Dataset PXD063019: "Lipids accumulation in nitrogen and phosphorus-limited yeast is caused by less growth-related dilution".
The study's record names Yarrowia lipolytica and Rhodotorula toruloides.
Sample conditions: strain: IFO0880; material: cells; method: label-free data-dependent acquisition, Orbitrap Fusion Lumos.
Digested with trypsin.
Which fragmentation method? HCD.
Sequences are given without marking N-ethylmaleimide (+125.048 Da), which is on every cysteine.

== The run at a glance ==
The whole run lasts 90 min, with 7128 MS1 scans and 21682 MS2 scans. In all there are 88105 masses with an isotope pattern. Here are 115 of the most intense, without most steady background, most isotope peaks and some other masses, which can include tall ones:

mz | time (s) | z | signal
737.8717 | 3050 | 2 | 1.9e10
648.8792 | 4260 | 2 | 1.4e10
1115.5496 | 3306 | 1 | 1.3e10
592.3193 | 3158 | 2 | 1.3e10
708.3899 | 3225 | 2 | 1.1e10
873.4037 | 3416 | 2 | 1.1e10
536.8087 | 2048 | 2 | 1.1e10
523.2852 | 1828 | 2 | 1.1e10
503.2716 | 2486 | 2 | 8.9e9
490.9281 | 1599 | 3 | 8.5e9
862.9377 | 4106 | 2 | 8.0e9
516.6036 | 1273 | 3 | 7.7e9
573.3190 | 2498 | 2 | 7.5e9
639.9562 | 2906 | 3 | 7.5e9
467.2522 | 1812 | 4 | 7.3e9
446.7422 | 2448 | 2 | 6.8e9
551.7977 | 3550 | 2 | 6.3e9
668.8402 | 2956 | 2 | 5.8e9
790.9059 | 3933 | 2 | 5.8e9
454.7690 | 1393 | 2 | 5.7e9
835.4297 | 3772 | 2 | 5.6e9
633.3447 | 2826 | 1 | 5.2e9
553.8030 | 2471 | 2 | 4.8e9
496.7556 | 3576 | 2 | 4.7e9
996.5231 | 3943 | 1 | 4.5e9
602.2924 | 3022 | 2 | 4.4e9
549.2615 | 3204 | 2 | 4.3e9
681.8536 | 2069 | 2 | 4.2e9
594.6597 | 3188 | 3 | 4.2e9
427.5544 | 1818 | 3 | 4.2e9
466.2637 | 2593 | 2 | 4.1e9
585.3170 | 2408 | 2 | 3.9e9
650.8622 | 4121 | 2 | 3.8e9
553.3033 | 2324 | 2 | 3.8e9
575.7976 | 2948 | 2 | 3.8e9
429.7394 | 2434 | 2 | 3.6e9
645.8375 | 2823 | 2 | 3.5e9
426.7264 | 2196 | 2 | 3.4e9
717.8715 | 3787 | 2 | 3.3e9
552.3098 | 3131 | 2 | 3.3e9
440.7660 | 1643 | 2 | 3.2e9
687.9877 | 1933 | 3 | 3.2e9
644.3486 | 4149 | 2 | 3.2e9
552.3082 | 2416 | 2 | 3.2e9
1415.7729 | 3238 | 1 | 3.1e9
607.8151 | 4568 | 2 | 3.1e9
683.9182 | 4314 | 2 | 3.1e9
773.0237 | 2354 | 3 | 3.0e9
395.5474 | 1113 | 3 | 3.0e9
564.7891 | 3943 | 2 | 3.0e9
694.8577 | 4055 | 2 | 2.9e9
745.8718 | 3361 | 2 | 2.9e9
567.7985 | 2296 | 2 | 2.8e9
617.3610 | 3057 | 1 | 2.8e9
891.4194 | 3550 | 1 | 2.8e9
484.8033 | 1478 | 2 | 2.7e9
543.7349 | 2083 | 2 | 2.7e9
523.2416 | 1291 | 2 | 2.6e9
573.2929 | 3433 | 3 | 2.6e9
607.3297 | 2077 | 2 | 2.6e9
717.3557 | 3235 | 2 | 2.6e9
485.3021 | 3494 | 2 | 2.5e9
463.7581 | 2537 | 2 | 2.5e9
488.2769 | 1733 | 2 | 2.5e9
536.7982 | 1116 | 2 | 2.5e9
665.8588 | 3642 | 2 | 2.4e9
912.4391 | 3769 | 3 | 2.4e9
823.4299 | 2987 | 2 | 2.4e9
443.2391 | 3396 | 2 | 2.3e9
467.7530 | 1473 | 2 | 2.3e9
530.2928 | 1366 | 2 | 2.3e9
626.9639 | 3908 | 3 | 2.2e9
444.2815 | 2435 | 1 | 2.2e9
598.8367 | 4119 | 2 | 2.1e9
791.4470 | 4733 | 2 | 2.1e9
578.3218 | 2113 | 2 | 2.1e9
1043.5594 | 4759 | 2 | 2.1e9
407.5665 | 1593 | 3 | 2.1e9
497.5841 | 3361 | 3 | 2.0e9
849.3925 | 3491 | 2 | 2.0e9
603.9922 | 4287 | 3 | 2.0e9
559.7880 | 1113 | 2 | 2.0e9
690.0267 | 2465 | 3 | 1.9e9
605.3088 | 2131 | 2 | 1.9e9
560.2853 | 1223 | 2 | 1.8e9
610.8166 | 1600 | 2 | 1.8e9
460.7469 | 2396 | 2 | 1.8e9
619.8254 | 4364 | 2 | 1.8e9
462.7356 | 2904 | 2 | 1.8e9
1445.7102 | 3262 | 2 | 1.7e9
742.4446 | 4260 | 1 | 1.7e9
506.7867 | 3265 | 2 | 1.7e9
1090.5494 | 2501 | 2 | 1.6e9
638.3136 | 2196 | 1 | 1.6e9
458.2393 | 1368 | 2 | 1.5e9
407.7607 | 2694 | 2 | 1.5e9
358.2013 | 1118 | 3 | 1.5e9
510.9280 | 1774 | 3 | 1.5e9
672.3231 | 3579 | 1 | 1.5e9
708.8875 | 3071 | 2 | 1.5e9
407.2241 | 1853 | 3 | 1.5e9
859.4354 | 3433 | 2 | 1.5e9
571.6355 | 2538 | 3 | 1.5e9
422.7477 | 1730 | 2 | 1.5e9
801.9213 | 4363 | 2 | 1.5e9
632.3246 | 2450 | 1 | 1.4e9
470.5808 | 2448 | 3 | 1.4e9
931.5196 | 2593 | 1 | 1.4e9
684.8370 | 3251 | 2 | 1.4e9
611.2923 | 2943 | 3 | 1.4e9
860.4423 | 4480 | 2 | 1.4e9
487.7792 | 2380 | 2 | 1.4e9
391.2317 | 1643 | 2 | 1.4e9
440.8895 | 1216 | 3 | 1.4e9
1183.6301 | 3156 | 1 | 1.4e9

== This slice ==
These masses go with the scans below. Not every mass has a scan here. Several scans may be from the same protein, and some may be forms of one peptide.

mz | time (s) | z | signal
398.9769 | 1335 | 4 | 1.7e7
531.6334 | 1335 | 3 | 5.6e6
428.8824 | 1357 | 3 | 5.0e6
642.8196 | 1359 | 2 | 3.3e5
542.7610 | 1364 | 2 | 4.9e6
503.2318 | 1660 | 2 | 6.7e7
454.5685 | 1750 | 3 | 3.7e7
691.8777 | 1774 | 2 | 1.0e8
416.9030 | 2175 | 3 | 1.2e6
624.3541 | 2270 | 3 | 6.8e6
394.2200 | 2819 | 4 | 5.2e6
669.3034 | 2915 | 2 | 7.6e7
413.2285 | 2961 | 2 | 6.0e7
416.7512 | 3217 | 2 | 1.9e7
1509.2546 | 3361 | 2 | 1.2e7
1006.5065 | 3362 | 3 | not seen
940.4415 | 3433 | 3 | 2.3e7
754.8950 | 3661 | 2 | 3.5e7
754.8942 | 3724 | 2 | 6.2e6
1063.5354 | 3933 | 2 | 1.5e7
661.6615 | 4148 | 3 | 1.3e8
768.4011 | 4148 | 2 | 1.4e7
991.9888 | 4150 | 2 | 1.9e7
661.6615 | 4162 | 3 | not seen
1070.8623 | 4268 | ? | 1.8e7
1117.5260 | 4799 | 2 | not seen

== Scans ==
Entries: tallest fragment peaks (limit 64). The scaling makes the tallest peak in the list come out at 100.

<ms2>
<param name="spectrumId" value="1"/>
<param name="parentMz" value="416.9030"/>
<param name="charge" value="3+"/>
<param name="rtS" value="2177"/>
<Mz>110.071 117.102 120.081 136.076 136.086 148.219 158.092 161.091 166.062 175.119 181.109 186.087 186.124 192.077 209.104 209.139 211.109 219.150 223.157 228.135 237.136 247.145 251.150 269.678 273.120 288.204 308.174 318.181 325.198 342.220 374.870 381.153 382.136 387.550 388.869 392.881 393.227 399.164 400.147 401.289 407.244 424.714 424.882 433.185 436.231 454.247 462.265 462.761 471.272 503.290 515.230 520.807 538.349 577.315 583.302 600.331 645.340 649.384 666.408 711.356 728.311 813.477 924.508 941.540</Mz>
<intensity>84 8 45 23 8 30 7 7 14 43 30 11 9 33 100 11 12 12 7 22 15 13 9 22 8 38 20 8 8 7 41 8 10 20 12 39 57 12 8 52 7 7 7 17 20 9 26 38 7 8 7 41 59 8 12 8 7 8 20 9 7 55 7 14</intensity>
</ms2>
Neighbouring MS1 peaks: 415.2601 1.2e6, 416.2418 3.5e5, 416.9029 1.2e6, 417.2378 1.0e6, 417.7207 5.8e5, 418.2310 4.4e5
Marked peaks: 110.071 -> H immonium; 120.081 -> F immonium; 158.092 -> y1-17; 175.119 -> y1; 181.109 -> a2; 209.104 -> b2; 209.139 -> internal HV-28; 223.157 -> internal HI-28; 228.135 -> internal VQ; 237.136 -> internal HV; 251.150 -> internal HI; 269.678 -> y4^2+; 288.204 -> y2; 308.174 -> b3; 325.198 -> y5-17^2+; 393.227 -> y9^3+; 401.289 -> y3; 407.244 -> y6^2+; 424.714 -> b7^2+; 436.231 -> b4; 462.761 -> y7-17^2+; 471.272 -> y7^2+; 520.807 -> y8^2+; 538.349 -> y4; 583.302 -> b5; 649.384 -> y5-17; 666.408 -> y5; 711.356 -> b6; 813.477 -> y6; 924.508 -> y7-17; 941.540 -> y7
Candidate: AHVQFQHILR (99%)
From: 40S ribosomal protein s18 (FGENESH: predicted gene_2.380, A0A061AEQ7)

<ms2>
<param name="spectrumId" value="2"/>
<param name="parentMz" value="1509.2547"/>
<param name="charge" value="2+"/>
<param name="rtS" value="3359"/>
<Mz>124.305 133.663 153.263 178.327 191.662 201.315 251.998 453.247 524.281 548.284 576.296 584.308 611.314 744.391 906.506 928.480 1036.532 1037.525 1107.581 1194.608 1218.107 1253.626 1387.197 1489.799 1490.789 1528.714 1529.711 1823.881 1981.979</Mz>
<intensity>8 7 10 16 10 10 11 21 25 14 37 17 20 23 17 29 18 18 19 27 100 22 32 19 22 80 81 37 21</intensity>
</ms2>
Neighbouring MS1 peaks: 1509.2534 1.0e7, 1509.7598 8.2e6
Marked peaks: 453.247 -> internal PQQV; 524.281 -> internal PQQVA; 576.296 -> y6; 584.308 -> b7; 611.314 -> internal PQQVAS; 744.391 -> y8; 928.480 -> y10; 1036.532 -> b11; 1107.581 -> b12; 1194.608 -> b13; 1489.799 -> b16; 1528.714 -> y16; 1529.711 -> y16 13C; 1823.881 -> y19; 1981.979 -> y21
Candidate: ASSPVAAPQQVASPVVPEAESSPSPAPSASSK (90%)
From: BY PROTMAP: gi|472585966|gb|EMS23508.1| GYF domain containing protein [Rhodosporidium toruloides NP11] gi|647395636|emb|CDR37217.1| RHTO0S02e12134g1_1 [Rhodosporidium toruloides] (FGENESH: predicted gene_5.163, A0A0K3CDT5)

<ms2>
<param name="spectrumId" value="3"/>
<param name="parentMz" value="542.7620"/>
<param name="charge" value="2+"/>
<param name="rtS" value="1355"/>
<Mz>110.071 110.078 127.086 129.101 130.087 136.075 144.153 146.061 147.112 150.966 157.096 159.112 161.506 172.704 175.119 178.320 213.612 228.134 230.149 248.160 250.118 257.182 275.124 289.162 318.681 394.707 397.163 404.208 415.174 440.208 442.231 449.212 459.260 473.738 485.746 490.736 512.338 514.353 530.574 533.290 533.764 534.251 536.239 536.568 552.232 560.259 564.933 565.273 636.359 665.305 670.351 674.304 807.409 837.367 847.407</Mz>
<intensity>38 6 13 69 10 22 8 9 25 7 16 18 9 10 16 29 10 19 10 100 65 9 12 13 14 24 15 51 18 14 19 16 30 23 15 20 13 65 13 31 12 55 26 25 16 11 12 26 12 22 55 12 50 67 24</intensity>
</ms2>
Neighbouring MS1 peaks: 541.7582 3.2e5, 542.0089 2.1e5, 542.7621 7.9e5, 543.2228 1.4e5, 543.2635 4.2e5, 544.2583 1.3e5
Marked peaks: 110.071 -> H immonium; 129.101 -> y1-18; 130.087 -> y1-17; 136.075 -> Y immonium; 147.112 -> y1; 230.149 -> y2-18; 248.160 -> y2; 250.118 -> a2; 275.124 -> internal HH; 397.163 -> b3-18; 404.208 -> y7^2+; 415.174 -> b3; 485.746 -> y8^2+; 533.290 -> y5; 533.764 -> prec-18^2+; 534.251 -> prec-17^2+; 552.232 -> b4; 665.305 -> b5; 670.351 -> y6; 807.409 -> y7; 837.367 -> b7
Candidate: NYHHLGDTK (99%)
From: [histone H3]-trimethyl-L-lysine(4) demethylase (FGENESH: predicted gene_7.265, A0A0K3CE53)

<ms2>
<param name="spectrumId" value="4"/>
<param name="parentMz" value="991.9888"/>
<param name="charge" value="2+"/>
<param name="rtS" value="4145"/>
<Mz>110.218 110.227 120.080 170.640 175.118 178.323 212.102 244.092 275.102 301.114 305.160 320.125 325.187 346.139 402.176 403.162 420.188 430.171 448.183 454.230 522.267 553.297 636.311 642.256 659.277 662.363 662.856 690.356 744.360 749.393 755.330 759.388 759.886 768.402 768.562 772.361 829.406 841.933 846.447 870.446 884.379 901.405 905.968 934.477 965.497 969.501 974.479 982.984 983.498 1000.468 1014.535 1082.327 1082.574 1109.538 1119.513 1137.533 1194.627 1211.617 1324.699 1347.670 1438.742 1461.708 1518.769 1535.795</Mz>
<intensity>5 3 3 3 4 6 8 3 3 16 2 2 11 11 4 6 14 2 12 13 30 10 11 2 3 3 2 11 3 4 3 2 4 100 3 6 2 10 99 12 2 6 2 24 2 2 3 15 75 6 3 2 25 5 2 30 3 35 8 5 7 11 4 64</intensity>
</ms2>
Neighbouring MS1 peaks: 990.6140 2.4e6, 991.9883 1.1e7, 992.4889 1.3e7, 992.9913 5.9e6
Marked peaks: 120.080 -> F immonium; 175.118 -> y1; 212.102 -> internal PN; 244.092 -> b3; 301.114 -> b4; 325.187 -> internal PNI; 420.188 -> a5; 430.171 -> b5-18; 448.183 -> b5; 454.230 -> internal PNIE; 522.267 -> y4; 553.297 -> internal PNIEV; 636.311 -> y5; 642.256 -> b7-17; 659.277 -> b7; 662.856 -> y11^2+; 690.356 -> internal PNIEVH; 749.393 -> y6; 755.330 -> b8-17; 759.886 -> y13-17^2+; 768.402 -> y13^2+; 772.361 -> b8; 841.933 -> y14^2+; 846.447 -> y7; 870.446 -> y15^2+; 884.379 -> b9-17; 901.405 -> b9; 905.968 -> y16^2+; 934.477 -> y17^2+; 965.497 -> y8-18; 982.984 -> prec-18^2+; 983.498 -> y8; 1000.468 -> b10; 1082.574 -> y9; 1109.538 -> a11; 1119.513 -> b11-18; 1137.533 -> b11; 1211.617 -> y10; 1324.699 -> y11; 1347.670 -> b13; 1438.742 -> y12; 1461.708 -> b14; 1518.769 -> y13-17; 1535.795 -> y13
Candidate: DGAGFPNIEVHPLNPYSR (99%)
From: [histone H3]-trimethyl-L-lysine(4) demethylase (FGENESH: predicted gene_7.265, A0A0K3CE53)

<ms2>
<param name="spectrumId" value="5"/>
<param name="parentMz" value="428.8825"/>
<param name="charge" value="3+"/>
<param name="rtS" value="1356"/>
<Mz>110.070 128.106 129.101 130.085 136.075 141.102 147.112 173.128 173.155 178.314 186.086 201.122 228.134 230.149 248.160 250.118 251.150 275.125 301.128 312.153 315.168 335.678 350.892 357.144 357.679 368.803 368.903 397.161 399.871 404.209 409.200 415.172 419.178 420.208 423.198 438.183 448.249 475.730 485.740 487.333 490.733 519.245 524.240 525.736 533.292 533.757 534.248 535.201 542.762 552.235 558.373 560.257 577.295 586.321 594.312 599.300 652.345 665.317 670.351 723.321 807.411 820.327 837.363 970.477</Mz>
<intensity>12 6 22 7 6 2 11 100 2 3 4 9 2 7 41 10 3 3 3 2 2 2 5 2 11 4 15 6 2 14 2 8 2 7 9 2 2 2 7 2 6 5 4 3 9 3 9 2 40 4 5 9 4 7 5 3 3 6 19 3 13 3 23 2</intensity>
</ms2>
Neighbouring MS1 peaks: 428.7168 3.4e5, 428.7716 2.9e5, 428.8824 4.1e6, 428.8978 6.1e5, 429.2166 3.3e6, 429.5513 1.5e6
Compared with scan 3, this peptide measures about 200.12 Da heavier. Shared peaks include that scan's y1, y2, y5, y6, y7, y7^2+ and y8^2+.
Marked peaks: 110.070 -> H immonium; 129.101 -> y1-18; 130.085 -> y1-17; 136.075 -> Y immonium; 147.112 -> y1; 173.128 -> a2; 201.122 -> b2; 228.134 -> internal IN; 230.149 -> y2-18; 248.160 -> y2; 251.150 -> internal HL; 275.125 -> internal HH; 301.128 -> internal YH; 315.168 -> b3; 335.678 -> y6^2+; 399.871 -> y10^3+; 404.209 -> y7^2+; 415.172 -> internal NYH; 420.208 -> y4; 423.198 -> internal HLGD; 485.740 -> y8^2+; 519.245 -> b9^2+; 533.292 -> y5; 533.757 -> y9-18^2+; 534.248 -> y9-17^2+; 542.762 -> y9^2+; 552.235 -> internal NYHH; 599.300 -> y10^2+; 652.345 -> y6-18; 670.351 -> y6; 807.411 -> y7; 970.477 -> y8
Candidate: SINYHHLGDTK (99%)
From: [histone H3]-trimethyl-L-lysine(4) demethylase (FGENESH: predicted gene_7.265, A0A0K3CE53)

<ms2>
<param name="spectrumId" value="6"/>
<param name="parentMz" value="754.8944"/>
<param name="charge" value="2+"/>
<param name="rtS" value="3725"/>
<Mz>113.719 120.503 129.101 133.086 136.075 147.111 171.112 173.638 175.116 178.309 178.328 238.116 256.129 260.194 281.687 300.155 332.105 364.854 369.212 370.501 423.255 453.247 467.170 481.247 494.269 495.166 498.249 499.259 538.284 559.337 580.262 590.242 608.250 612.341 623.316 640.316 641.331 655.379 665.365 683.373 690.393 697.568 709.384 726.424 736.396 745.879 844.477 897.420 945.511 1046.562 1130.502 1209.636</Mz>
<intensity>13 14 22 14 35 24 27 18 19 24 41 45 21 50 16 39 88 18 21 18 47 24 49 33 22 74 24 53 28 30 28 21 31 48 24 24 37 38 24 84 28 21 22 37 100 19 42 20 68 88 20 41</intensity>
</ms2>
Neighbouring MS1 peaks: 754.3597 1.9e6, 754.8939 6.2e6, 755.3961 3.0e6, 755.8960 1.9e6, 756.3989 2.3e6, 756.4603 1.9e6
Marked peaks: 129.101 -> y1-18; 136.075 -> Y immonium; 147.111 -> y1; 171.112 -> b2; 260.194 -> y2; 300.155 -> b3; 559.337 -> y5; 745.879 -> prec-18^2+; 844.477 -> y8; 945.511 -> y9; 1046.562 -> y10; 1209.636 -> y11
Candidate: LGEYTTGEVVAELK (99%)
From: Mitochondrial import inner membrane translocase subunit Tim21 (FGENESH: predicted gene_17.174, A0A0K3CSF6)

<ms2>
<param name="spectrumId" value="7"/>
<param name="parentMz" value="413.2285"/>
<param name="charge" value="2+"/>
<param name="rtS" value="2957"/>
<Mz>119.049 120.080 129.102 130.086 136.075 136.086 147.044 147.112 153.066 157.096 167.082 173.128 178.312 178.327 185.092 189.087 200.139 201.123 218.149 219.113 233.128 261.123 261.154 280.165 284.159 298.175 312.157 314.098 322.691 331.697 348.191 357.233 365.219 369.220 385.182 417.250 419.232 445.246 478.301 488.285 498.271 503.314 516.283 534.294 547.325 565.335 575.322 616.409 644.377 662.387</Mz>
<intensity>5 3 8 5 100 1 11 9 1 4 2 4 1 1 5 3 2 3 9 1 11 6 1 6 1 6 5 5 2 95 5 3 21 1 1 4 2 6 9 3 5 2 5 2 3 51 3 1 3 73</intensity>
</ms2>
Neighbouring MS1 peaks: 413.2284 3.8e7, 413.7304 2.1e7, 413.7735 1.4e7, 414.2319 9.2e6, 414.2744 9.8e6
Marked peaks: 120.080 -> F immonium; 129.102 -> y1-18; 130.086 -> y1-17; 136.075 -> Y immonium; 147.112 -> y1; 157.096 -> internal PS-28; 167.082 -> internal PS-18; 185.092 -> internal PS; 200.139 -> y2-18; 201.123 -> y2-17; 218.149 -> y2; 219.113 -> internal FA; 233.128 -> a2; 261.123 -> b2; 280.165 -> internal PSI-18; 298.175 -> internal PSI; 322.691 -> y6-18^2+; 331.697 -> y6^2+; 348.191 -> y3-17; 365.219 -> y3; 445.246 -> internal PSIF; 478.301 -> y4; 516.283 -> internal PSIFA; 547.325 -> y5-18; 565.335 -> y5; 644.377 -> y6-18; 662.387 -> y6
Candidate: YPSIFAK (98%)
From: BY PROTMAP: gi|472585966|gb|EMS23508.1| GYF domain containing protein [Rhodosporidium toruloides NP11] gi|647395636|emb|CDR37217.1| RHTO0S02e12134g1_1 [Rhodosporidium toruloides] (FGENESH: predicted gene_5.163, A0A0K3CDT5)

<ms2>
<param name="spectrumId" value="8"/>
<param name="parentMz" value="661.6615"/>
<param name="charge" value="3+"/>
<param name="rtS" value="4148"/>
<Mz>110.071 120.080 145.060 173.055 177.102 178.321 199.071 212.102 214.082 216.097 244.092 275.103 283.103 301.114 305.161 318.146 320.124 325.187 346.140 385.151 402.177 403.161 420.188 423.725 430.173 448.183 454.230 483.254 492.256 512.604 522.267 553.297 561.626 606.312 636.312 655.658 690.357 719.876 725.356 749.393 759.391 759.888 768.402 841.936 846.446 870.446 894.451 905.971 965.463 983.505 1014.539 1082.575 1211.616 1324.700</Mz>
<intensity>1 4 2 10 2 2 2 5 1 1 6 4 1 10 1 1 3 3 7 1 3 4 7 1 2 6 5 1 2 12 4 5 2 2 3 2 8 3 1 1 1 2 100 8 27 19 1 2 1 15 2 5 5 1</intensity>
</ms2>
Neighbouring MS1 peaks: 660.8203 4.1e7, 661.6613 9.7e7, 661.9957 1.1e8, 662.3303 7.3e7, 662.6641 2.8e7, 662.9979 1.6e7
Same neutral mass as scan 4, in a different charge state and at about the same time. Shared peaks include that scan's y8, y9, y10, y11, y13^2+, y14^2+, y15^2+ and y16^2+.
Marked peaks: 110.071 -> H immonium; 120.080 -> F immonium; 145.060 -> a2; 173.055 -> b2; 212.102 -> internal PN; 216.097 -> a3; 244.092 -> b3; 283.103 -> b4-18; 301.114 -> b4; 325.187 -> internal PNI; 420.188 -> a5; 423.725 -> y7^2+; 430.173 -> b5-18; 448.183 -> b5; 454.230 -> internal PNIE; 483.254 -> y8-18^2+; 492.256 -> y8^2+; 522.267 -> y4; 553.297 -> internal PNIEV; 606.312 -> y10^2+; 636.312 -> y5; 655.658 -> prec-18^3+; 690.357 -> internal PNIEVH; 719.876 -> y12^2+; 749.393 -> y6; 759.391 -> y13-18^2+; 759.888 -> y13-17^2+; 768.402 -> y13^2+; 841.936 -> y14^2+; 846.446 -> y7; 870.446 -> y15^2+; 905.971 -> y16^2+; 983.505 -> y8; 1082.575 -> y9; 1211.616 -> y10; 1324.700 -> y11
Candidate: DGAGFPNIEVHPLNPYSR (99%)
From: [histone H3]-trimethyl-L-lysine(4) demethylase (FGENESH: predicted gene_7.265, A0A0K3CE53)

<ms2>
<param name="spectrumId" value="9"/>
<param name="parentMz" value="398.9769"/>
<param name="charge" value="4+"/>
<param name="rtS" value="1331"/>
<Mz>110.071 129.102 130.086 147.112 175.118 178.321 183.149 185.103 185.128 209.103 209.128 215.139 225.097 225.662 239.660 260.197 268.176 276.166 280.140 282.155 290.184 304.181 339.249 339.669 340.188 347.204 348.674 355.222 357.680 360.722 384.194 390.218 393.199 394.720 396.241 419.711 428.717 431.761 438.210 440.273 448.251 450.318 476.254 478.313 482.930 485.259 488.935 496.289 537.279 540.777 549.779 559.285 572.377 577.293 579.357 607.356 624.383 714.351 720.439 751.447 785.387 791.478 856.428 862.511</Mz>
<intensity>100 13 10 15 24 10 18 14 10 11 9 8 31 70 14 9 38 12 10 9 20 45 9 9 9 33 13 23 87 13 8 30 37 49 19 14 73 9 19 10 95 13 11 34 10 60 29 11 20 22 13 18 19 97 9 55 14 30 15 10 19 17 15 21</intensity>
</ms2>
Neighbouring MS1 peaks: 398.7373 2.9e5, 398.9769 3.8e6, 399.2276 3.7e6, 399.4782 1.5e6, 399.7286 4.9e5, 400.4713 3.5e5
Marked peaks: 110.071 -> H immonium; 175.118 -> y1; 185.128 -> internal LA; 209.103 -> internal AH; 239.660 -> b4-17^2+; 268.176 -> b2-17; 276.166 -> y2; 280.140 -> internal AAH; 304.181 -> b5-17^2+; 340.188 -> internal PLE; 347.204 -> y3; 348.674 -> y6-18^2+; 357.680 -> y6^2+; 360.722 -> b6-17^2+; 384.194 -> y7-18^2+; 393.199 -> y7^2+; 394.720 -> prec-17^4+; 396.241 -> b7-17^2+; 419.711 -> y8-18^2+; 428.717 -> y8^2+; 431.761 -> b8-17^2+; 440.273 -> b8^2+; 448.251 -> y4; 476.254 -> y9-18^2+; 478.313 -> b4-17; 485.259 -> y9^2+; 488.935 -> y13^3+; 496.289 -> internal RPLE; 540.777 -> y10-18^2+; 549.779 -> y10^2+; 559.285 -> y5-18; 577.293 -> y5; 607.356 -> b5-17; 624.383 -> b5; 714.351 -> y6; 720.439 -> b6-17; 785.387 -> y7; 791.478 -> b7-17; 856.428 -> y8; 862.511 -> b8-17
Candidate: KRPLELAAHETATR (99%)
From: BY PROTMAP: gi|472585966|gb|EMS23508.1| GYF domain containing protein [Rhodosporidium toruloides NP11] gi|647395636|emb|CDR37217.1| RHTO0S02e12134g1_1 [Rhodosporidium toruloides] (FGENESH: predicted gene_5.163, A0A0K3CDT5)

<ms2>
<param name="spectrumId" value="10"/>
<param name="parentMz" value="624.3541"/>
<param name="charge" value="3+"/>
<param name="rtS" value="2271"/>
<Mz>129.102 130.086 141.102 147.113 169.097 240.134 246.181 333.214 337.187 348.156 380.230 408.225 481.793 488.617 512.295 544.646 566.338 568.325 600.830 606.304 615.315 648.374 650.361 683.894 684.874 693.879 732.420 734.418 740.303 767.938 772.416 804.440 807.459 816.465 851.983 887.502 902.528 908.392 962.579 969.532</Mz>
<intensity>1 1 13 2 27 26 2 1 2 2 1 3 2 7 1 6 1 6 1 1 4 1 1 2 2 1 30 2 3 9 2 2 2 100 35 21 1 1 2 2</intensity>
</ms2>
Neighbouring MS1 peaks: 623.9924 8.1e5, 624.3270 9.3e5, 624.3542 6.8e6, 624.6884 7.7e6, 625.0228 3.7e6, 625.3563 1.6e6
Marked peaks: 129.102 -> y1-18; 130.086 -> y1-17; 141.102 -> a2; 147.113 -> y1; 169.097 -> b2; 240.134 -> b3; 246.181 -> y2; 333.214 -> y3; 337.187 -> b4; 380.230 -> a5; 408.225 -> b5; 544.646 -> y18^3+; 568.325 -> y19^3+; 648.374 -> y14^2+; 683.894 -> y15^2+; 732.420 -> y16^2+; 767.938 -> y17^2+; 804.440 -> b19-18^2+; 807.459 -> y18-18^2+; 816.465 -> y18^2+; 851.983 -> y19^2+; 887.502 -> y20^2+; 902.528 -> b10; 969.532 -> y11
Candidate: PAAPAPAAVRPAAPAASASVK (99%)
From: BY PROTMAP: gi|472585966|gb|EMS23508.1| GYF domain containing protein [Rhodosporidium toruloides NP11] gi|647395636|emb|CDR37217.1| RHTO0S02e12134g1_1 [Rhodosporidium toruloides] (FGENESH: predicted gene_5.163, A0A0K3CDT5)

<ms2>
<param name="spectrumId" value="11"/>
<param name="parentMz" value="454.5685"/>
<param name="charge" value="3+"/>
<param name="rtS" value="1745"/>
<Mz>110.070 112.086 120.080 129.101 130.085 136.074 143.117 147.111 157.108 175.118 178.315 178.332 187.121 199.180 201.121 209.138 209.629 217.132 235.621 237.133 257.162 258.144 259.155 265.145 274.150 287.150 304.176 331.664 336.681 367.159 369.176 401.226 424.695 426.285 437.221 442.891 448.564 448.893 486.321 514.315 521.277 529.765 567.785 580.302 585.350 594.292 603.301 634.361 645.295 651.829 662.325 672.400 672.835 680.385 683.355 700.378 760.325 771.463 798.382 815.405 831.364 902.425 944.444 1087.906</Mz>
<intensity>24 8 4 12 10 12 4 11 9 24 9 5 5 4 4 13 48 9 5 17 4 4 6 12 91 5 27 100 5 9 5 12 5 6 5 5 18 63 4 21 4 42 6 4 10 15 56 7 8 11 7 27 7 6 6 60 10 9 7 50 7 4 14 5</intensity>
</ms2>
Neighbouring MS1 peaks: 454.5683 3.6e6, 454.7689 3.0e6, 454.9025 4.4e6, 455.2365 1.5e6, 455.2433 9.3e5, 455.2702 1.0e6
Marked peaks: 112.086 -> R-17 immonium; 120.080 -> F immonium; 157.108 -> y1-18; 175.118 -> y1; 201.121 -> b3^2+; 209.629 -> y3^2+; 265.145 -> y4-18^2+; 274.150 -> y4^2+; 287.150 -> b2-17; 304.176 -> b2; 331.664 -> y5^2+; 401.226 -> b3; 424.695 -> y7^2+; 448.564 -> prec-18^3+; 448.893 -> prec-17^3+; 486.321 -> a4; 514.315 -> b4; 529.765 -> y9^2+; 585.350 -> b5; 594.292 -> b10^2+; 603.301 -> y10^2+; 645.295 -> y5-17; 662.325 -> y5; 683.355 -> b6-17; 700.378 -> b6; 760.325 -> y6-17; 798.382 -> b7-17; 815.405 -> b7; 831.364 -> y7-17; 944.444 -> b8
Candidate: RFPLADDESRR (99%)
From: BY PROTMAP: gi|472585966|gb|EMS23508.1| GYF domain containing protein [Rhodosporidium toruloides NP11] gi|647395636|emb|CDR37217.1| RHTO0S02e12134g1_1 [Rhodosporidium toruloides] (FGENESH: predicted gene_5.163, A0A0K3CDT5)

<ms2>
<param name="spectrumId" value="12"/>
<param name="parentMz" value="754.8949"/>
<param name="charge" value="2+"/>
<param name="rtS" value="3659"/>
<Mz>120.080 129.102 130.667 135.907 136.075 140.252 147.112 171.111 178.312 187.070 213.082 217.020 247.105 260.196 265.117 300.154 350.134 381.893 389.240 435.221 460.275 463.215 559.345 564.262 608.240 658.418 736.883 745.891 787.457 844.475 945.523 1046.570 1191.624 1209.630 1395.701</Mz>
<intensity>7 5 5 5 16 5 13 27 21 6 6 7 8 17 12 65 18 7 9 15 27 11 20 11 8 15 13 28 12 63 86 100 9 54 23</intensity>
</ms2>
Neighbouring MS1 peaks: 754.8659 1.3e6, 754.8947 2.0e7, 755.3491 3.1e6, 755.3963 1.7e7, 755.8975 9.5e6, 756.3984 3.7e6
The same precursor as scan 6. Recurring here: that scan's b3, y1, y2, y5, y8, y9, y10 and y11.
Marked peaks: 129.102 -> y1-18; 136.075 -> Y immonium; 147.112 -> y1; 171.111 -> b2; 187.070 -> internal GE; 247.105 -> internal YT-18; 260.196 -> y2; 265.117 -> internal YT; 300.154 -> b3; 350.134 -> internal GEY; 389.240 -> y3; 435.221 -> a4; 460.275 -> y4; 463.215 -> b4; 559.345 -> y5; 564.262 -> b5; 658.418 -> y6; 745.891 -> prec-18^2+; 787.457 -> y7; 844.475 -> y8; 945.523 -> y9; 1046.570 -> y10; 1191.624 -> y11-18; 1209.630 -> y11; 1395.701 -> y13
Candidate: LGEYTTGEVVAELK (99%)
From: Mitochondrial import inner membrane translocase subunit Tim21 (FGENESH: predicted gene_17.174, A0A0K3CSF6)

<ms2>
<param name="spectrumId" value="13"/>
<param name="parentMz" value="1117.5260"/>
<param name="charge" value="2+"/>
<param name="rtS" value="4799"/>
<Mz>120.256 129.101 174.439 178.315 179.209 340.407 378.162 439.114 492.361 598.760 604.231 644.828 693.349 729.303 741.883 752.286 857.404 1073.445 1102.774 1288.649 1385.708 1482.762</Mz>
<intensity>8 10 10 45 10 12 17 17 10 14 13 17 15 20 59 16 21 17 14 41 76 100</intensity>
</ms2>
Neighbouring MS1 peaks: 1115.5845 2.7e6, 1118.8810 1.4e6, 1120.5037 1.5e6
Marked peaks: 129.101 -> y1-18; 378.162 -> b3; 644.828 -> y11^2+; 693.349 -> y12^2+; 741.883 -> y13^2+; 752.286 -> b6; 1288.649 -> y11; 1385.708 -> y12; 1482.762 -> y13
Candidate: VYDMENPPPPSPEFLSWTK (60%)
From: BY PROTMAP: gi|472585966|gb|EMS23508.1| GYF domain containing protein [Rhodosporidium toruloides NP11] gi|647395636|emb|CDR37217.1| RHTO0S02e12134g1_1 [Rhodosporidium toruloides] (FGENESH: predicted gene_5.163, A0A0K3CDT5), if the peptide is right

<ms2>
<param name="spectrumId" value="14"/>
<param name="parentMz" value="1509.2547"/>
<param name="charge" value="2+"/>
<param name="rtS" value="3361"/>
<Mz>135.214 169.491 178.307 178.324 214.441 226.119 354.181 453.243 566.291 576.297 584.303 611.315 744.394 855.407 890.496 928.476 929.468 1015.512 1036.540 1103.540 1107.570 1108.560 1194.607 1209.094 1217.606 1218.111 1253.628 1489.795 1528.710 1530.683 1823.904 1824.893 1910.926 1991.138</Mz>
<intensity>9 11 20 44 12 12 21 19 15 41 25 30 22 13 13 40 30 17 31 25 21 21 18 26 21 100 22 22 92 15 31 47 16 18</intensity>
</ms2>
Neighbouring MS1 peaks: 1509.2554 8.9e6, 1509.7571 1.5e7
The same precursor as scan 2 and at about the same time. Shared peaks include that scan's b12, b13, b16, y6, y8, y10, y16 and y19.
Marked peaks: 226.119 -> internal PQ; 453.243 -> internal PQQV; 566.291 -> b7-18; 576.297 -> y6; 584.303 -> b7; 611.315 -> internal PQQVAS; 744.394 -> y8; 855.407 -> y18-17^2+; 928.476 -> y10; 1015.512 -> y11; 1036.540 -> b11; 1107.570 -> b12; 1194.607 -> b13; 1209.094 -> y25-17^2+; 1217.606 -> y25^2+; 1489.795 -> b16; 1528.710 -> y16; 1823.904 -> y19; 1824.893 -> y19 13C; 1910.926 -> y20
Candidate: ASSPVAAPQQVASPVVPEAESSPSPAPSASSK (90%)
From: BY PROTMAP: gi|472585966|gb|EMS23508.1| GYF domain containing protein [Rhodosporidium toruloides NP11] gi|647395636|emb|CDR37217.1| RHTO0S02e12134g1_1 [Rhodosporidium toruloides] (FGENESH: predicted gene_5.163, A0A0K3CDT5)

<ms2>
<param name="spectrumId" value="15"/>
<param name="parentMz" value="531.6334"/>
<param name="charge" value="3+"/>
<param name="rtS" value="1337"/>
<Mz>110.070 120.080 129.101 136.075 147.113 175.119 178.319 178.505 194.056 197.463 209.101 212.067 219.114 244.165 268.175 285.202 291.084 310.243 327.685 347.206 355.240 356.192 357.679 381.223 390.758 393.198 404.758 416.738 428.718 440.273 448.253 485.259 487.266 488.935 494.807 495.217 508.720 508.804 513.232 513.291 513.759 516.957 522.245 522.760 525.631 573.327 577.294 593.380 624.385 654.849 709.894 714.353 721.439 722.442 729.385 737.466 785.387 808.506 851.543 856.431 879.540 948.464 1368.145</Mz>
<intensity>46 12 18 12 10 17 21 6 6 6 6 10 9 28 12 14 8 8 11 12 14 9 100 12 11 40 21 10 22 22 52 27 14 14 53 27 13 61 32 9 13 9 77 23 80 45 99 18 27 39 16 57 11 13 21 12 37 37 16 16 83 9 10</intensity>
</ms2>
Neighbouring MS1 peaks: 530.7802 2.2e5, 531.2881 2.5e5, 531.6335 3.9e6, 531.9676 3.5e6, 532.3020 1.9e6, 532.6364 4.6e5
The same neutral mass as scan 9, at another charge and at about the same time. Recurring here: that scan's y6, y6^2+, y7, y7^2+, y8, y8^2+, y9^2+ and y13^3+.
Marked peaks: 110.070 -> H immonium; 175.119 -> y1; 209.101 -> internal AH; 268.175 -> b2-17; 285.202 -> b2; 347.206 -> y3; 357.679 -> y6^2+; 393.198 -> y7^2+; 404.758 -> b7^2+; 428.718 -> y8^2+; 440.273 -> b8^2+; 448.253 -> y4; 485.259 -> y9^2+; 488.935 -> y13^3+; 508.804 -> b9^2+; 525.631 -> prec-18^3+; 573.327 -> b10^2+; 577.294 -> y5; 624.385 -> b5; 654.849 -> y12^2+; 709.894 -> b13^2+; 714.353 -> y6; 737.466 -> b6; 785.387 -> y7; 808.506 -> b7; 851.543 -> a8; 856.431 -> y8; 879.540 -> b8
Candidate: KRPLELAAHETATR (99%)
From: BY PROTMAP: gi|472585966|gb|EMS23508.1| GYF domain containing protein [Rhodosporidium toruloides NP11] gi|647395636|emb|CDR37217.1| RHTO0S02e12134g1_1 [Rhodosporidium toruloides] (FGENESH: predicted gene_5.163, A0A0K3CDT5)

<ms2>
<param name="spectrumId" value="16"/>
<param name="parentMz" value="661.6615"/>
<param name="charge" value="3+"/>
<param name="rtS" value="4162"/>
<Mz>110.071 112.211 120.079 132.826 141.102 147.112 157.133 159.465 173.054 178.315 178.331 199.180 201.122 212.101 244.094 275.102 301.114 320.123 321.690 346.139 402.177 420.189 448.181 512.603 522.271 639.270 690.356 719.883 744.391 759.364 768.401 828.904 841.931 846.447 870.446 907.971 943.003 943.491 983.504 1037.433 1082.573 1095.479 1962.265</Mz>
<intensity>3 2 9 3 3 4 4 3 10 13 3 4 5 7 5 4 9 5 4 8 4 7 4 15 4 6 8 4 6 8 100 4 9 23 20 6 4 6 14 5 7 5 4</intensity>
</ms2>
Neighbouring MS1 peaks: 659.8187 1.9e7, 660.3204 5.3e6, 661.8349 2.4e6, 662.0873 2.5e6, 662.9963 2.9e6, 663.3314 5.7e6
Same precursor as scan 8 and at about the same time. The peaks in common include that scan's y4, y7, y8, y9, y12^2+, y13^2+, y14^2+ and y15^2+.
Marked peaks: 110.071 -> H immonium; 120.079 -> F immonium; 173.054 -> b2; 212.101 -> internal PN; 244.094 -> b3; 301.114 -> b4; 420.189 -> a5; 448.181 -> b5; 522.271 -> y4; 690.356 -> internal PNIEVH; 719.883 -> y12^2+; 768.401 -> y13^2+; 841.931 -> y14^2+; 846.447 -> y7; 870.446 -> y15^2+; 983.504 -> y8; 1082.573 -> y9
Candidate: DGAGFPNIEVHPLNPYSR (99%)
From: [histone H3]-trimethyl-L-lysine(4) demethylase (FGENESH: predicted gene_7.265, A0A0K3CE53)

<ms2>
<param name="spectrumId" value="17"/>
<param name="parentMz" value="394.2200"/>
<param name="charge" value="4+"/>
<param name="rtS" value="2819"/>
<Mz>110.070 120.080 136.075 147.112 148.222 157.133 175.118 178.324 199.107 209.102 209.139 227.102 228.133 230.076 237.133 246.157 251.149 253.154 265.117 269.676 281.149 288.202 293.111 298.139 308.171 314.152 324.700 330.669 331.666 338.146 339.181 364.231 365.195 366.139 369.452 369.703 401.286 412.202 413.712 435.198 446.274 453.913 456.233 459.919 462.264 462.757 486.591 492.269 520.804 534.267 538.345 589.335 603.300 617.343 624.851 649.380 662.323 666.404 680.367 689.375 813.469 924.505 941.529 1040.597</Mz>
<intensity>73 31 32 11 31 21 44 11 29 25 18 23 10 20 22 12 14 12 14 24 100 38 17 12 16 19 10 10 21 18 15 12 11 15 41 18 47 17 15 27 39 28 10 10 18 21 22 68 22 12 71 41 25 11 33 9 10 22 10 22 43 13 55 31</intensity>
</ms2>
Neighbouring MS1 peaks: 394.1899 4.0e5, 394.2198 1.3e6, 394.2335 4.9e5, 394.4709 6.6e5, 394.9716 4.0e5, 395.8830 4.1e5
Relative to scan 1, the neutral mass is about 325.16 Da heavier. The peaks in common include that scan's y2, y3, y4, y4^2+, y5, y6, y7 and y8^2+. Shifted by that mass: that scan's b2 to 534.267 (b5 here).
Marked peaks: 110.070 -> H immonium; 120.080 -> F immonium; 175.118 -> y1; 199.107 -> internal PE-28; 209.102 -> internal AH; 209.139 -> internal HV-28; 227.102 -> internal PE; 228.133 -> internal VQ; 237.133 -> internal HV; 251.149 -> internal HI; 269.676 -> y4^2+; 288.202 -> y2; 298.139 -> internal PEA; 308.171 -> internal AHV; 338.146 -> internal EAH; 364.231 -> internal HIL; 365.195 -> internal HVQ; 369.452 -> y12^4+; 369.703 -> y12^4+ 13C; 401.286 -> y3; 435.198 -> internal PEAH; 459.919 -> y11^3+; 462.757 -> y7-17^2+; 492.269 -> y12^3+; 520.804 -> y8^2+; 534.267 -> b5; 538.345 -> y4; 589.335 -> y9^2+; 624.851 -> y10^2+; 649.380 -> y5-17; 662.323 -> internal PEAHVQ; 666.404 -> y5; 680.367 -> y11-18^2+; 689.375 -> y11^2+; 813.469 -> y6; 924.505 -> y7-17; 941.529 -> y7; 1040.597 -> y8
Candidate: VPEAHVQFQHILR (99%)
From: 40S ribosomal protein s18 (FGENESH: predicted gene_2.380, A0A061AEQ7)

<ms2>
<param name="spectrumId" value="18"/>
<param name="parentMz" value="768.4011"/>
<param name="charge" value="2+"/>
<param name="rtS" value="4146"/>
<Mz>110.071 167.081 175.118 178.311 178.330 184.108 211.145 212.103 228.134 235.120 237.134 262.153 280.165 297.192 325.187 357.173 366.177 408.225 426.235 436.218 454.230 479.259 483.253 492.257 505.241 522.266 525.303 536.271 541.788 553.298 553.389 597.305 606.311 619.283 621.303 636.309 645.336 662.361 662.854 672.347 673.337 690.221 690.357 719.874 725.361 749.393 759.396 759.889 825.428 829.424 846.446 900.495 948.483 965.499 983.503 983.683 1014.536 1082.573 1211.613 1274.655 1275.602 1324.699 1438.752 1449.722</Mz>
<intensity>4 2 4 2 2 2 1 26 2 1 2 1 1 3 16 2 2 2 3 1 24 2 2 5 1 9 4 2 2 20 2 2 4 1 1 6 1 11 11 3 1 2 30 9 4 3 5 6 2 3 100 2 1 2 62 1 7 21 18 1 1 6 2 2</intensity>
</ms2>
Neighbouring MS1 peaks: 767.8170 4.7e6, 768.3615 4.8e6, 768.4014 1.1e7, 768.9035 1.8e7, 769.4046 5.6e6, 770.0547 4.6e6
Against scan 8, the neutral mass is about 447.18 Da lighter. The two peak together, so the shorter may have broken off the longer in the ion source. The peaks in common include that scan's y7, y8, y8^2+, y9, y10, y10^2+, y11 and y12^2+.
Marked peaks: 110.071 -> H immonium; 175.118 -> y1; 184.108 -> a2; 211.145 -> internal PL; 212.103 -> b2; 228.134 -> internal NI; 235.120 -> internal HP; 237.134 -> internal VH; 262.153 -> y2; 297.192 -> a3; 325.187 -> b3; 366.177 -> internal EVH; 426.235 -> a4; 436.218 -> b4-18; 454.230 -> b4; 479.259 -> internal IEVH; 483.253 -> y8-18^2+; 492.257 -> y8^2+; 505.241 -> y4-17; 522.266 -> y4; 525.303 -> a5; 536.271 -> b5-17; 541.788 -> y9^2+; 553.298 -> b5; 597.305 -> y10-18^2+; 606.311 -> y10^2+; 619.283 -> y5-17; 636.309 -> y5; 662.361 -> a6; 662.854 -> y11^2+; 672.347 -> b6-18; 690.357 -> b6; 719.874 -> y12^2+; 749.393 -> y6; 759.396 -> prec-18^2+; 759.889 -> prec-17^2+; 829.424 -> y7-17; 846.446 -> y7; 900.495 -> b8; 965.499 -> y8-18; 983.503 -> y8; 1014.536 -> b9; 1082.573 -> y9; 1211.613 -> y10; 1274.655 -> b11; 1324.699 -> y11; 1438.752 -> y12
Candidate: PNIEVHPLNPYSR (99%)
From: [histone H3]-trimethyl-L-lysine(4) demethylase (FGENESH: predicted gene_7.265, A0A0K3CE53)

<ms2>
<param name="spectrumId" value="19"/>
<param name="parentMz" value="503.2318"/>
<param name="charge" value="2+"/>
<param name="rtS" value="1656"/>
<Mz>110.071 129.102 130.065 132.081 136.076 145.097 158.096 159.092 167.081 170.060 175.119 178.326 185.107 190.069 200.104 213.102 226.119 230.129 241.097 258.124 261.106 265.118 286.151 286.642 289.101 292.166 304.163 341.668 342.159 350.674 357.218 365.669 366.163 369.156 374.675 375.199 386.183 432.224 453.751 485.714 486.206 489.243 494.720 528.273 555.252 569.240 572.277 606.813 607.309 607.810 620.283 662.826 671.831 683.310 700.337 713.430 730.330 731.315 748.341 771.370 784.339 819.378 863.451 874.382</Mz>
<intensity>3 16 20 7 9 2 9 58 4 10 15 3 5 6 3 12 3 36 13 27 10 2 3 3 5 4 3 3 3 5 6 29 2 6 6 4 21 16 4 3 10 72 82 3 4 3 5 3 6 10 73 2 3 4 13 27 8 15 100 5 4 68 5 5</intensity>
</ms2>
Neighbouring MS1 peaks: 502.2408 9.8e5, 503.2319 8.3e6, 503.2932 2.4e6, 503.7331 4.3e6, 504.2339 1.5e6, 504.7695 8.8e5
Marked peaks: 159.092 -> W immonium; 175.119 -> y1; 200.104 -> internal AQ; 230.129 -> a2; 258.124 -> b2; 286.151 -> y2-18; 304.163 -> y2; 365.669 -> y7-18^2+; 366.163 -> y7-17^2+; 369.156 -> b3-17; 374.675 -> y7^2+; 375.199 -> y3; 386.183 -> b3; 432.224 -> y4; 489.243 -> y5; 494.720 -> prec-17^2+; 620.283 -> y6; 730.330 -> y7-18; 731.315 -> y7-17; 748.341 -> y7; 819.378 -> y8
Candidate: WAQMGGAER (99%)
From: Mitochondrial import inner membrane translocase subunit Tim21 (FGENESH: predicted gene_17.174, A0A0K3CSF6)

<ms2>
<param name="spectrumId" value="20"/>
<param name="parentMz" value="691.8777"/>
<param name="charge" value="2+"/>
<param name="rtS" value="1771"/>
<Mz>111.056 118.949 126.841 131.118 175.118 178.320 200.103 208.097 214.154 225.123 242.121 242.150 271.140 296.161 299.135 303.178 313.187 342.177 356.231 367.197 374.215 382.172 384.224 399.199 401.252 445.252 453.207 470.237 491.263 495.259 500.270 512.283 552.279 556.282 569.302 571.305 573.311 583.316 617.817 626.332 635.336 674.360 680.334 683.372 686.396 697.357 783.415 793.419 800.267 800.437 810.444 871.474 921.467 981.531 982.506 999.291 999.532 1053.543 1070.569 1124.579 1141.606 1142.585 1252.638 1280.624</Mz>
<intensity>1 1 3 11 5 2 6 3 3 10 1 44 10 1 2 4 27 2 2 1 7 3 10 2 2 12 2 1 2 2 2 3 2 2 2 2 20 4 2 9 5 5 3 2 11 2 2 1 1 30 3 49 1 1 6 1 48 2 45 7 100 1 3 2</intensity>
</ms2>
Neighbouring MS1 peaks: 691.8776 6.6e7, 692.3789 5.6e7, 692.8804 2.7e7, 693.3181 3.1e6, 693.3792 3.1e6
Marked peaks: 175.118 -> y1; 200.103 -> internal QA; 214.154 -> a2; 225.123 -> b2-17; 242.150 -> b2; 271.140 -> internal QAA; 296.161 -> b3-17; 303.178 -> y2; 313.187 -> b3; 342.177 -> internal AAQA; 356.231 -> a4; 367.197 -> b4-17; 374.215 -> y3; 384.224 -> b4; 399.199 -> internal QAAQ; 445.252 -> y4; 495.259 -> b5-17; 500.270 -> y9^2+; 512.283 -> b5; 556.282 -> y5-17; 571.305 -> y11^2+; 573.311 -> y5; 583.316 -> b6; 635.336 -> y12^2+; 680.334 -> b7-17; 683.372 -> prec-17^2+; 686.396 -> y6; 697.357 -> b7; 783.415 -> y7-17; 793.419 -> b8-17; 800.437 -> y7; 810.444 -> b8; 871.474 -> y8; 982.506 -> y9-17; 999.532 -> y9; 1053.543 -> y10-17; 1070.569 -> y10; 1124.579 -> y11-17; 1141.606 -> y11; 1252.638 -> y12-17
Candidate: IQAAQANIQAAQR (99%)
From: BY PROTMAP: gi|472585966|gb|EMS23508.1| GYF domain containing protein [Rhodosporidium toruloides NP11] gi|647395636|emb|CDR37217.1| RHTO0S02e12134g1_1 [Rhodosporidium toruloides] (FGENESH: predicted gene_5.163, A0A0K3CDT5)

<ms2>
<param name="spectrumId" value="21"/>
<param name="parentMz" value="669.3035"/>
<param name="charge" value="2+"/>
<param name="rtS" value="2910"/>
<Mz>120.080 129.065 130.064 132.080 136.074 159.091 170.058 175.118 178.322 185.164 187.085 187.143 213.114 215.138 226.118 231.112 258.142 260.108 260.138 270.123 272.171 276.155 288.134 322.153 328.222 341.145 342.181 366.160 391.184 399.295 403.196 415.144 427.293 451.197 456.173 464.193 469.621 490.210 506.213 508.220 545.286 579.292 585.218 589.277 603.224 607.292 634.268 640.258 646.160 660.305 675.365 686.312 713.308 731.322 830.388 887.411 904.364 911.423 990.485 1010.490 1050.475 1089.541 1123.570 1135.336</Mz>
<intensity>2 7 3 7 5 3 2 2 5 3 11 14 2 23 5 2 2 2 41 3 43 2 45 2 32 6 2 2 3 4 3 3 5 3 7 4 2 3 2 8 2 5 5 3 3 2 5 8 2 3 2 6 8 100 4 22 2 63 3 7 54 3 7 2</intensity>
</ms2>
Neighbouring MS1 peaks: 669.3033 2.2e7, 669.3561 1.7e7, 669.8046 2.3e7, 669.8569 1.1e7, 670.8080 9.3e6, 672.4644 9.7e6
Marked peaks: 129.065 -> internal GA; 136.074 -> Y immonium; 159.091 -> W immonium; 226.118 -> internal PGA; 258.142 -> y2-18; 260.138 -> a2; 270.123 -> b2-18; 276.155 -> y2; 288.134 -> b2; 341.145 -> internal PGAD; 366.160 -> y7^2+; 391.184 -> y3; 451.197 -> b3; 456.173 -> internal PGADD; 490.210 -> b4-18; 506.213 -> y4; 508.220 -> b4; 579.292 -> a5; 585.218 -> internal PGADDE; 589.277 -> b5-18; 607.292 -> b5; 634.268 -> y6; 660.305 -> prec-18^2+; 713.308 -> y7-18; 731.322 -> y7; 830.388 -> y8; 887.411 -> y9; 1050.475 -> y10
Candidate: TWYGVPGADDEK (99%)
From: [histone H3]-trimethyl-L-lysine(4) demethylase (FGENESH: predicted gene_7.265, A0A0K3CE53)
Looks chimeric with: TILVPQPSDDPR (2+), giving 175.118 -> y1; 215.138 -> b2; 272.171 -> y2; 328.222 -> b3; 427.293 -> b4; 686.312 -> y6; 911.423 -> y8; 1010.490 -> y9; 1123.570 -> y10

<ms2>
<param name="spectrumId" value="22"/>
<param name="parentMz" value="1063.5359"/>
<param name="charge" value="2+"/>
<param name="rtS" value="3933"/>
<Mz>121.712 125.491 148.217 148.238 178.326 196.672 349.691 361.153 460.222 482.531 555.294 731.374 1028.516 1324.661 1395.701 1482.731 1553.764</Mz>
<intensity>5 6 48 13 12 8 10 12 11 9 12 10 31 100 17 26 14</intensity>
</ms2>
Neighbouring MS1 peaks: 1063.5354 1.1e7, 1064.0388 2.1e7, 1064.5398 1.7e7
Marked peaks: 361.153 -> b4; 460.222 -> b5; 555.294 -> b6-18; 731.374 -> b8; 1028.516 -> y8; 1324.661 -> y11; 1395.701 -> y12; 1482.731 -> y13; 1553.764 -> y14
Candidate: SMAAVLASAPAQPQQEWNVK (90%)
From: BY PROTMAP: gi|472585966|gb|EMS23508.1| GYF domain containing protein [Rhodosporidium toruloides NP11] gi|647395636|emb|CDR37217.1| RHTO0S02e12134g1_1 [Rhodosporidium toruloides] (FGENESH: predicted gene_5.163, A0A0K3CDT5)

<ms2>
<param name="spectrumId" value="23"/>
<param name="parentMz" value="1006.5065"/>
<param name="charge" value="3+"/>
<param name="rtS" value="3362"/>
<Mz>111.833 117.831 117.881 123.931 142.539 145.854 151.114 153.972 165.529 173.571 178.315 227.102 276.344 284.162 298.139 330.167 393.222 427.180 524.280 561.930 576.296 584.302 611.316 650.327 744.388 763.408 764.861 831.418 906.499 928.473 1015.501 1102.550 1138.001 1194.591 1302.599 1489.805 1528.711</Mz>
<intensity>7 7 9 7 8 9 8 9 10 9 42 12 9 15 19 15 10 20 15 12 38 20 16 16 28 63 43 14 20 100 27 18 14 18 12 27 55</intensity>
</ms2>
Same neutral mass as scan 2, in a different charge state and at about the same time. Recurring here: that scan's b7, b13, b16, y6, y8, y10 and y16.
Marked peaks: 227.102 -> internal PE; 284.162 -> internal SPV; 298.139 -> internal PEA; 427.180 -> internal PEAE; 524.280 -> internal PQQVA; 576.296 -> y6; 584.302 -> b7; 611.316 -> internal PQQVAS; 744.388 -> y8; 764.861 -> y16^2+; 831.418 -> y9; 928.473 -> y10; 1015.501 -> y11; 1102.550 -> y12; 1194.591 -> b13; 1302.599 -> y14; 1489.805 -> b16; 1528.711 -> y16
Candidate: ASSPVAAPQQVASPVVPEAESSPSPAPSASSK (90%)
From: BY PROTMAP: gi|472585966|gb|EMS23508.1| GYF domain containing protein [Rhodosporidium toruloides NP11] gi|647395636|emb|CDR37217.1| RHTO0S02e12134g1_1 [Rhodosporidium toruloides] (FGENESH: predicted gene_5.163, A0A0K3CDT5)

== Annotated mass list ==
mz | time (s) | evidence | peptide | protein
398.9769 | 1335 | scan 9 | KRPLELAAHETATR | BY PROTMAP: gi|472585966|gb|EMS23508.1| GYF domain containing protein [Rhodosporidium toruloides NP11] gi|647395636|emb|CDR37217.1| RHTO0S02e12134g1_1 [Rhodosporidium toruloides] (A0A0K3CDT5)
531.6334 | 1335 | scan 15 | KRPLELAAHETATR | BY PROTMAP: gi|472585966|gb|EMS23508.1| GYF domain containing protein [Rhodosporidium toruloides NP11] gi|647395636|emb|CDR37217.1| RHTO0S02e12134g1_1 [Rhodosporidium toruloides] (A0A0K3CDT5)
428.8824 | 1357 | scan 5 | SINYHHLGDTK | [histone H3]-trimethyl-L-lysine(4) demethylase (A0A0K3CE53)
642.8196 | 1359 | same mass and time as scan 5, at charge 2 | SINYHHLGDTK | [histone H3]-trimethyl-L-lysine(4) demethylase (A0A0K3CE53)
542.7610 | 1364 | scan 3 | NYHHLGDTK | [histone H3]-trimethyl-L-lysine(4) demethylase (A0A0K3CE53)
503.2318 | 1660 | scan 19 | WAQMGGAER | Mitochondrial import inner membrane translocase subunit Tim21 (A0A0K3CSF6)
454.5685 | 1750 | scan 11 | RFPLADDESRR | BY PROTMAP: gi|472585966|gb|EMS23508.1| GYF domain containing protein [Rhodosporidium toruloides NP11] gi|647395636|emb|CDR37217.1| RHTO0S02e12134g1_1 [Rhodosporidium toruloides] (A0A0K3CDT5)
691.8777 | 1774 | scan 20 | IQAAQANIQAAQR | BY PROTMAP: gi|472585966|gb|EMS23508.1| GYF domain containing protein [Rhodosporidium toruloides NP11] gi|647395636|emb|CDR37217.1| RHTO0S02e12134g1_1 [Rhodosporidium toruloides] (A0A0K3CDT5)
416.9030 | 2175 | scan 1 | AHVQFQHILR | 40S ribosomal protein s18 (A0A061AEQ7)
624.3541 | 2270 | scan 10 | PAAPAPAAVRPAAPAASASVK | BY PROTMAP: gi|472585966|gb|EMS23508.1| GYF domain containing protein [Rhodosporidium toruloides NP11] gi|647395636|emb|CDR37217.1| RHTO0S02e12134g1_1 [Rhodosporidium toruloides] (A0A0K3CDT5)
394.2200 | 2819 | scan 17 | VPEAHVQFQHILR | 40S ribosomal protein s18 (A0A061AEQ7)
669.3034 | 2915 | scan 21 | TWYGVPGADDEK | [histone H3]-trimethyl-L-lysine(4) demethylase (A0A0K3CE53)
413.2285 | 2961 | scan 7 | YPSIFAK | BY PROTMAP: gi|472585966|gb|EMS23508.1| GYF domain containing protein [Rhodosporidium toruloides NP11] gi|647395636|emb|CDR37217.1| RHTO0S02e12134g1_1 [Rhodosporidium toruloides] (A0A0K3CDT5)
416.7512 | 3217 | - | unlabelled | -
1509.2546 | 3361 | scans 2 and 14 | ASSPVAAPQQVASPVVPEAESSPSPAPSASSK | BY PROTMAP: gi|472585966|gb|EMS23508.1| GYF domain containing protein [Rhodosporidium toruloides NP11] gi|647395636|emb|CDR37217.1| RHTO0S02e12134g1_1 [Rhodosporidium toruloides] (A0A0K3CDT5)
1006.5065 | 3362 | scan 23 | ASSPVAAPQQVASPVVPEAESSPSPAPSASSK | BY PROTMAP: gi|472585966|gb|EMS23508.1| GYF domain containing protein [Rhodosporidium toruloides NP11] gi|647395636|emb|CDR37217.1| RHTO0S02e12134g1_1 [Rhodosporidium toruloides] (A0A0K3CDT5)
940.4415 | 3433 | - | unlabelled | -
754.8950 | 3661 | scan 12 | LGEYTTGEVVAELK | Mitochondrial import inner membrane translocase subunit Tim21 (A0A0K3CSF6)
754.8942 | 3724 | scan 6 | LGEYTTGEVVAELK | Mitochondrial import inner membrane translocase subunit Tim21 (A0A0K3CSF6)
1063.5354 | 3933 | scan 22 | SMAAVLASAPAQPQQEWNVK | BY PROTMAP: gi|472585966|gb|EMS23508.1| GYF domain containing protein [Rhodosporidium toruloides NP11] gi|647395636|emb|CDR37217.1| RHTO0S02e12134g1_1 [Rhodosporidium toruloides] (A0A0K3CDT5)
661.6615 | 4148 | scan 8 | DGAGFPNIEVHPLNPYSR | [histone H3]-trimethyl-L-lysine(4) demethylase (A0A0K3CE53)
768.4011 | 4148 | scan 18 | PNIEVHPLNPYSR | [histone H3]-trimethyl-L-lysine(4) demethylase (A0A0K3CE53)
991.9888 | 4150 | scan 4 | DGAGFPNIEVHPLNPYSR | [histone H3]-trimethyl-L-lysine(4) demethylase (A0A0K3CE53)
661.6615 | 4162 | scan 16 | DGAGFPNIEVHPLNPYSR | [histone H3]-trimethyl-L-lysine(4) demethylase (A0A0K3CE53)
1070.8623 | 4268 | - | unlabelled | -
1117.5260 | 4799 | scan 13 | VYDMENPPPPSPEFLSWTK (uncertain) | BY PROTMAP: gi|472585966|gb|EMS23508.1| GYF domain containing protein [Rhodosporidium toruloides NP11] gi|647395636|emb|CDR37217.1| RHTO0S02e12134g1_1 [Rhodosporidium toruloides] (A0A0K3CDT5), if the peptide is right

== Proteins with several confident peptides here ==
- Scans 1 and 17: 2 peptides of 40S ribosomal protein s18 (FGENESH: predicted gene_2.380, A0A061AEQ7). These scans cover residues 5-17 of its 155 residues.
- Scans 2, 7, 9, 10, 11, 14, 15, 20, 22 and 23: 7 peptides of BY PROTMAP: gi|472585966|gb|EMS23508.1| GYF domain containing protein [Rhodosporidium toruloides NP11] gi|647395636|emb|CDR37217.1| RHTO0S02e12134g1_1 [Rhodosporidium toruloides] (FGENESH: predicted gene_5.163, A0A0K3CDT5). These scans cover residues 139-152, 320-330, 806-837, 881-893, 1052-1072, 1170-1176 and 1188-1207 of its 1217 residues. Scan 13 may belong here too.
- Scans 3, 4, 5, 8, 16, 18 and 21: 5 peptides of [histone H3]-trimethyl-L-lysine(4) demethylase (FGENESH: predicted gene_7.265, A0A0K3CE53). These scans cover residues 564-581 and 632-654 of its 1045 residues.
- Scans 6, 12 and 19: 2 peptides of Mitochondrial import inner membrane translocase subunit Tim21 (FGENESH: predicted gene_17.174, A0A0K3CSF6). These scans cover residues 85-93 and 313-326 of its 381 residues.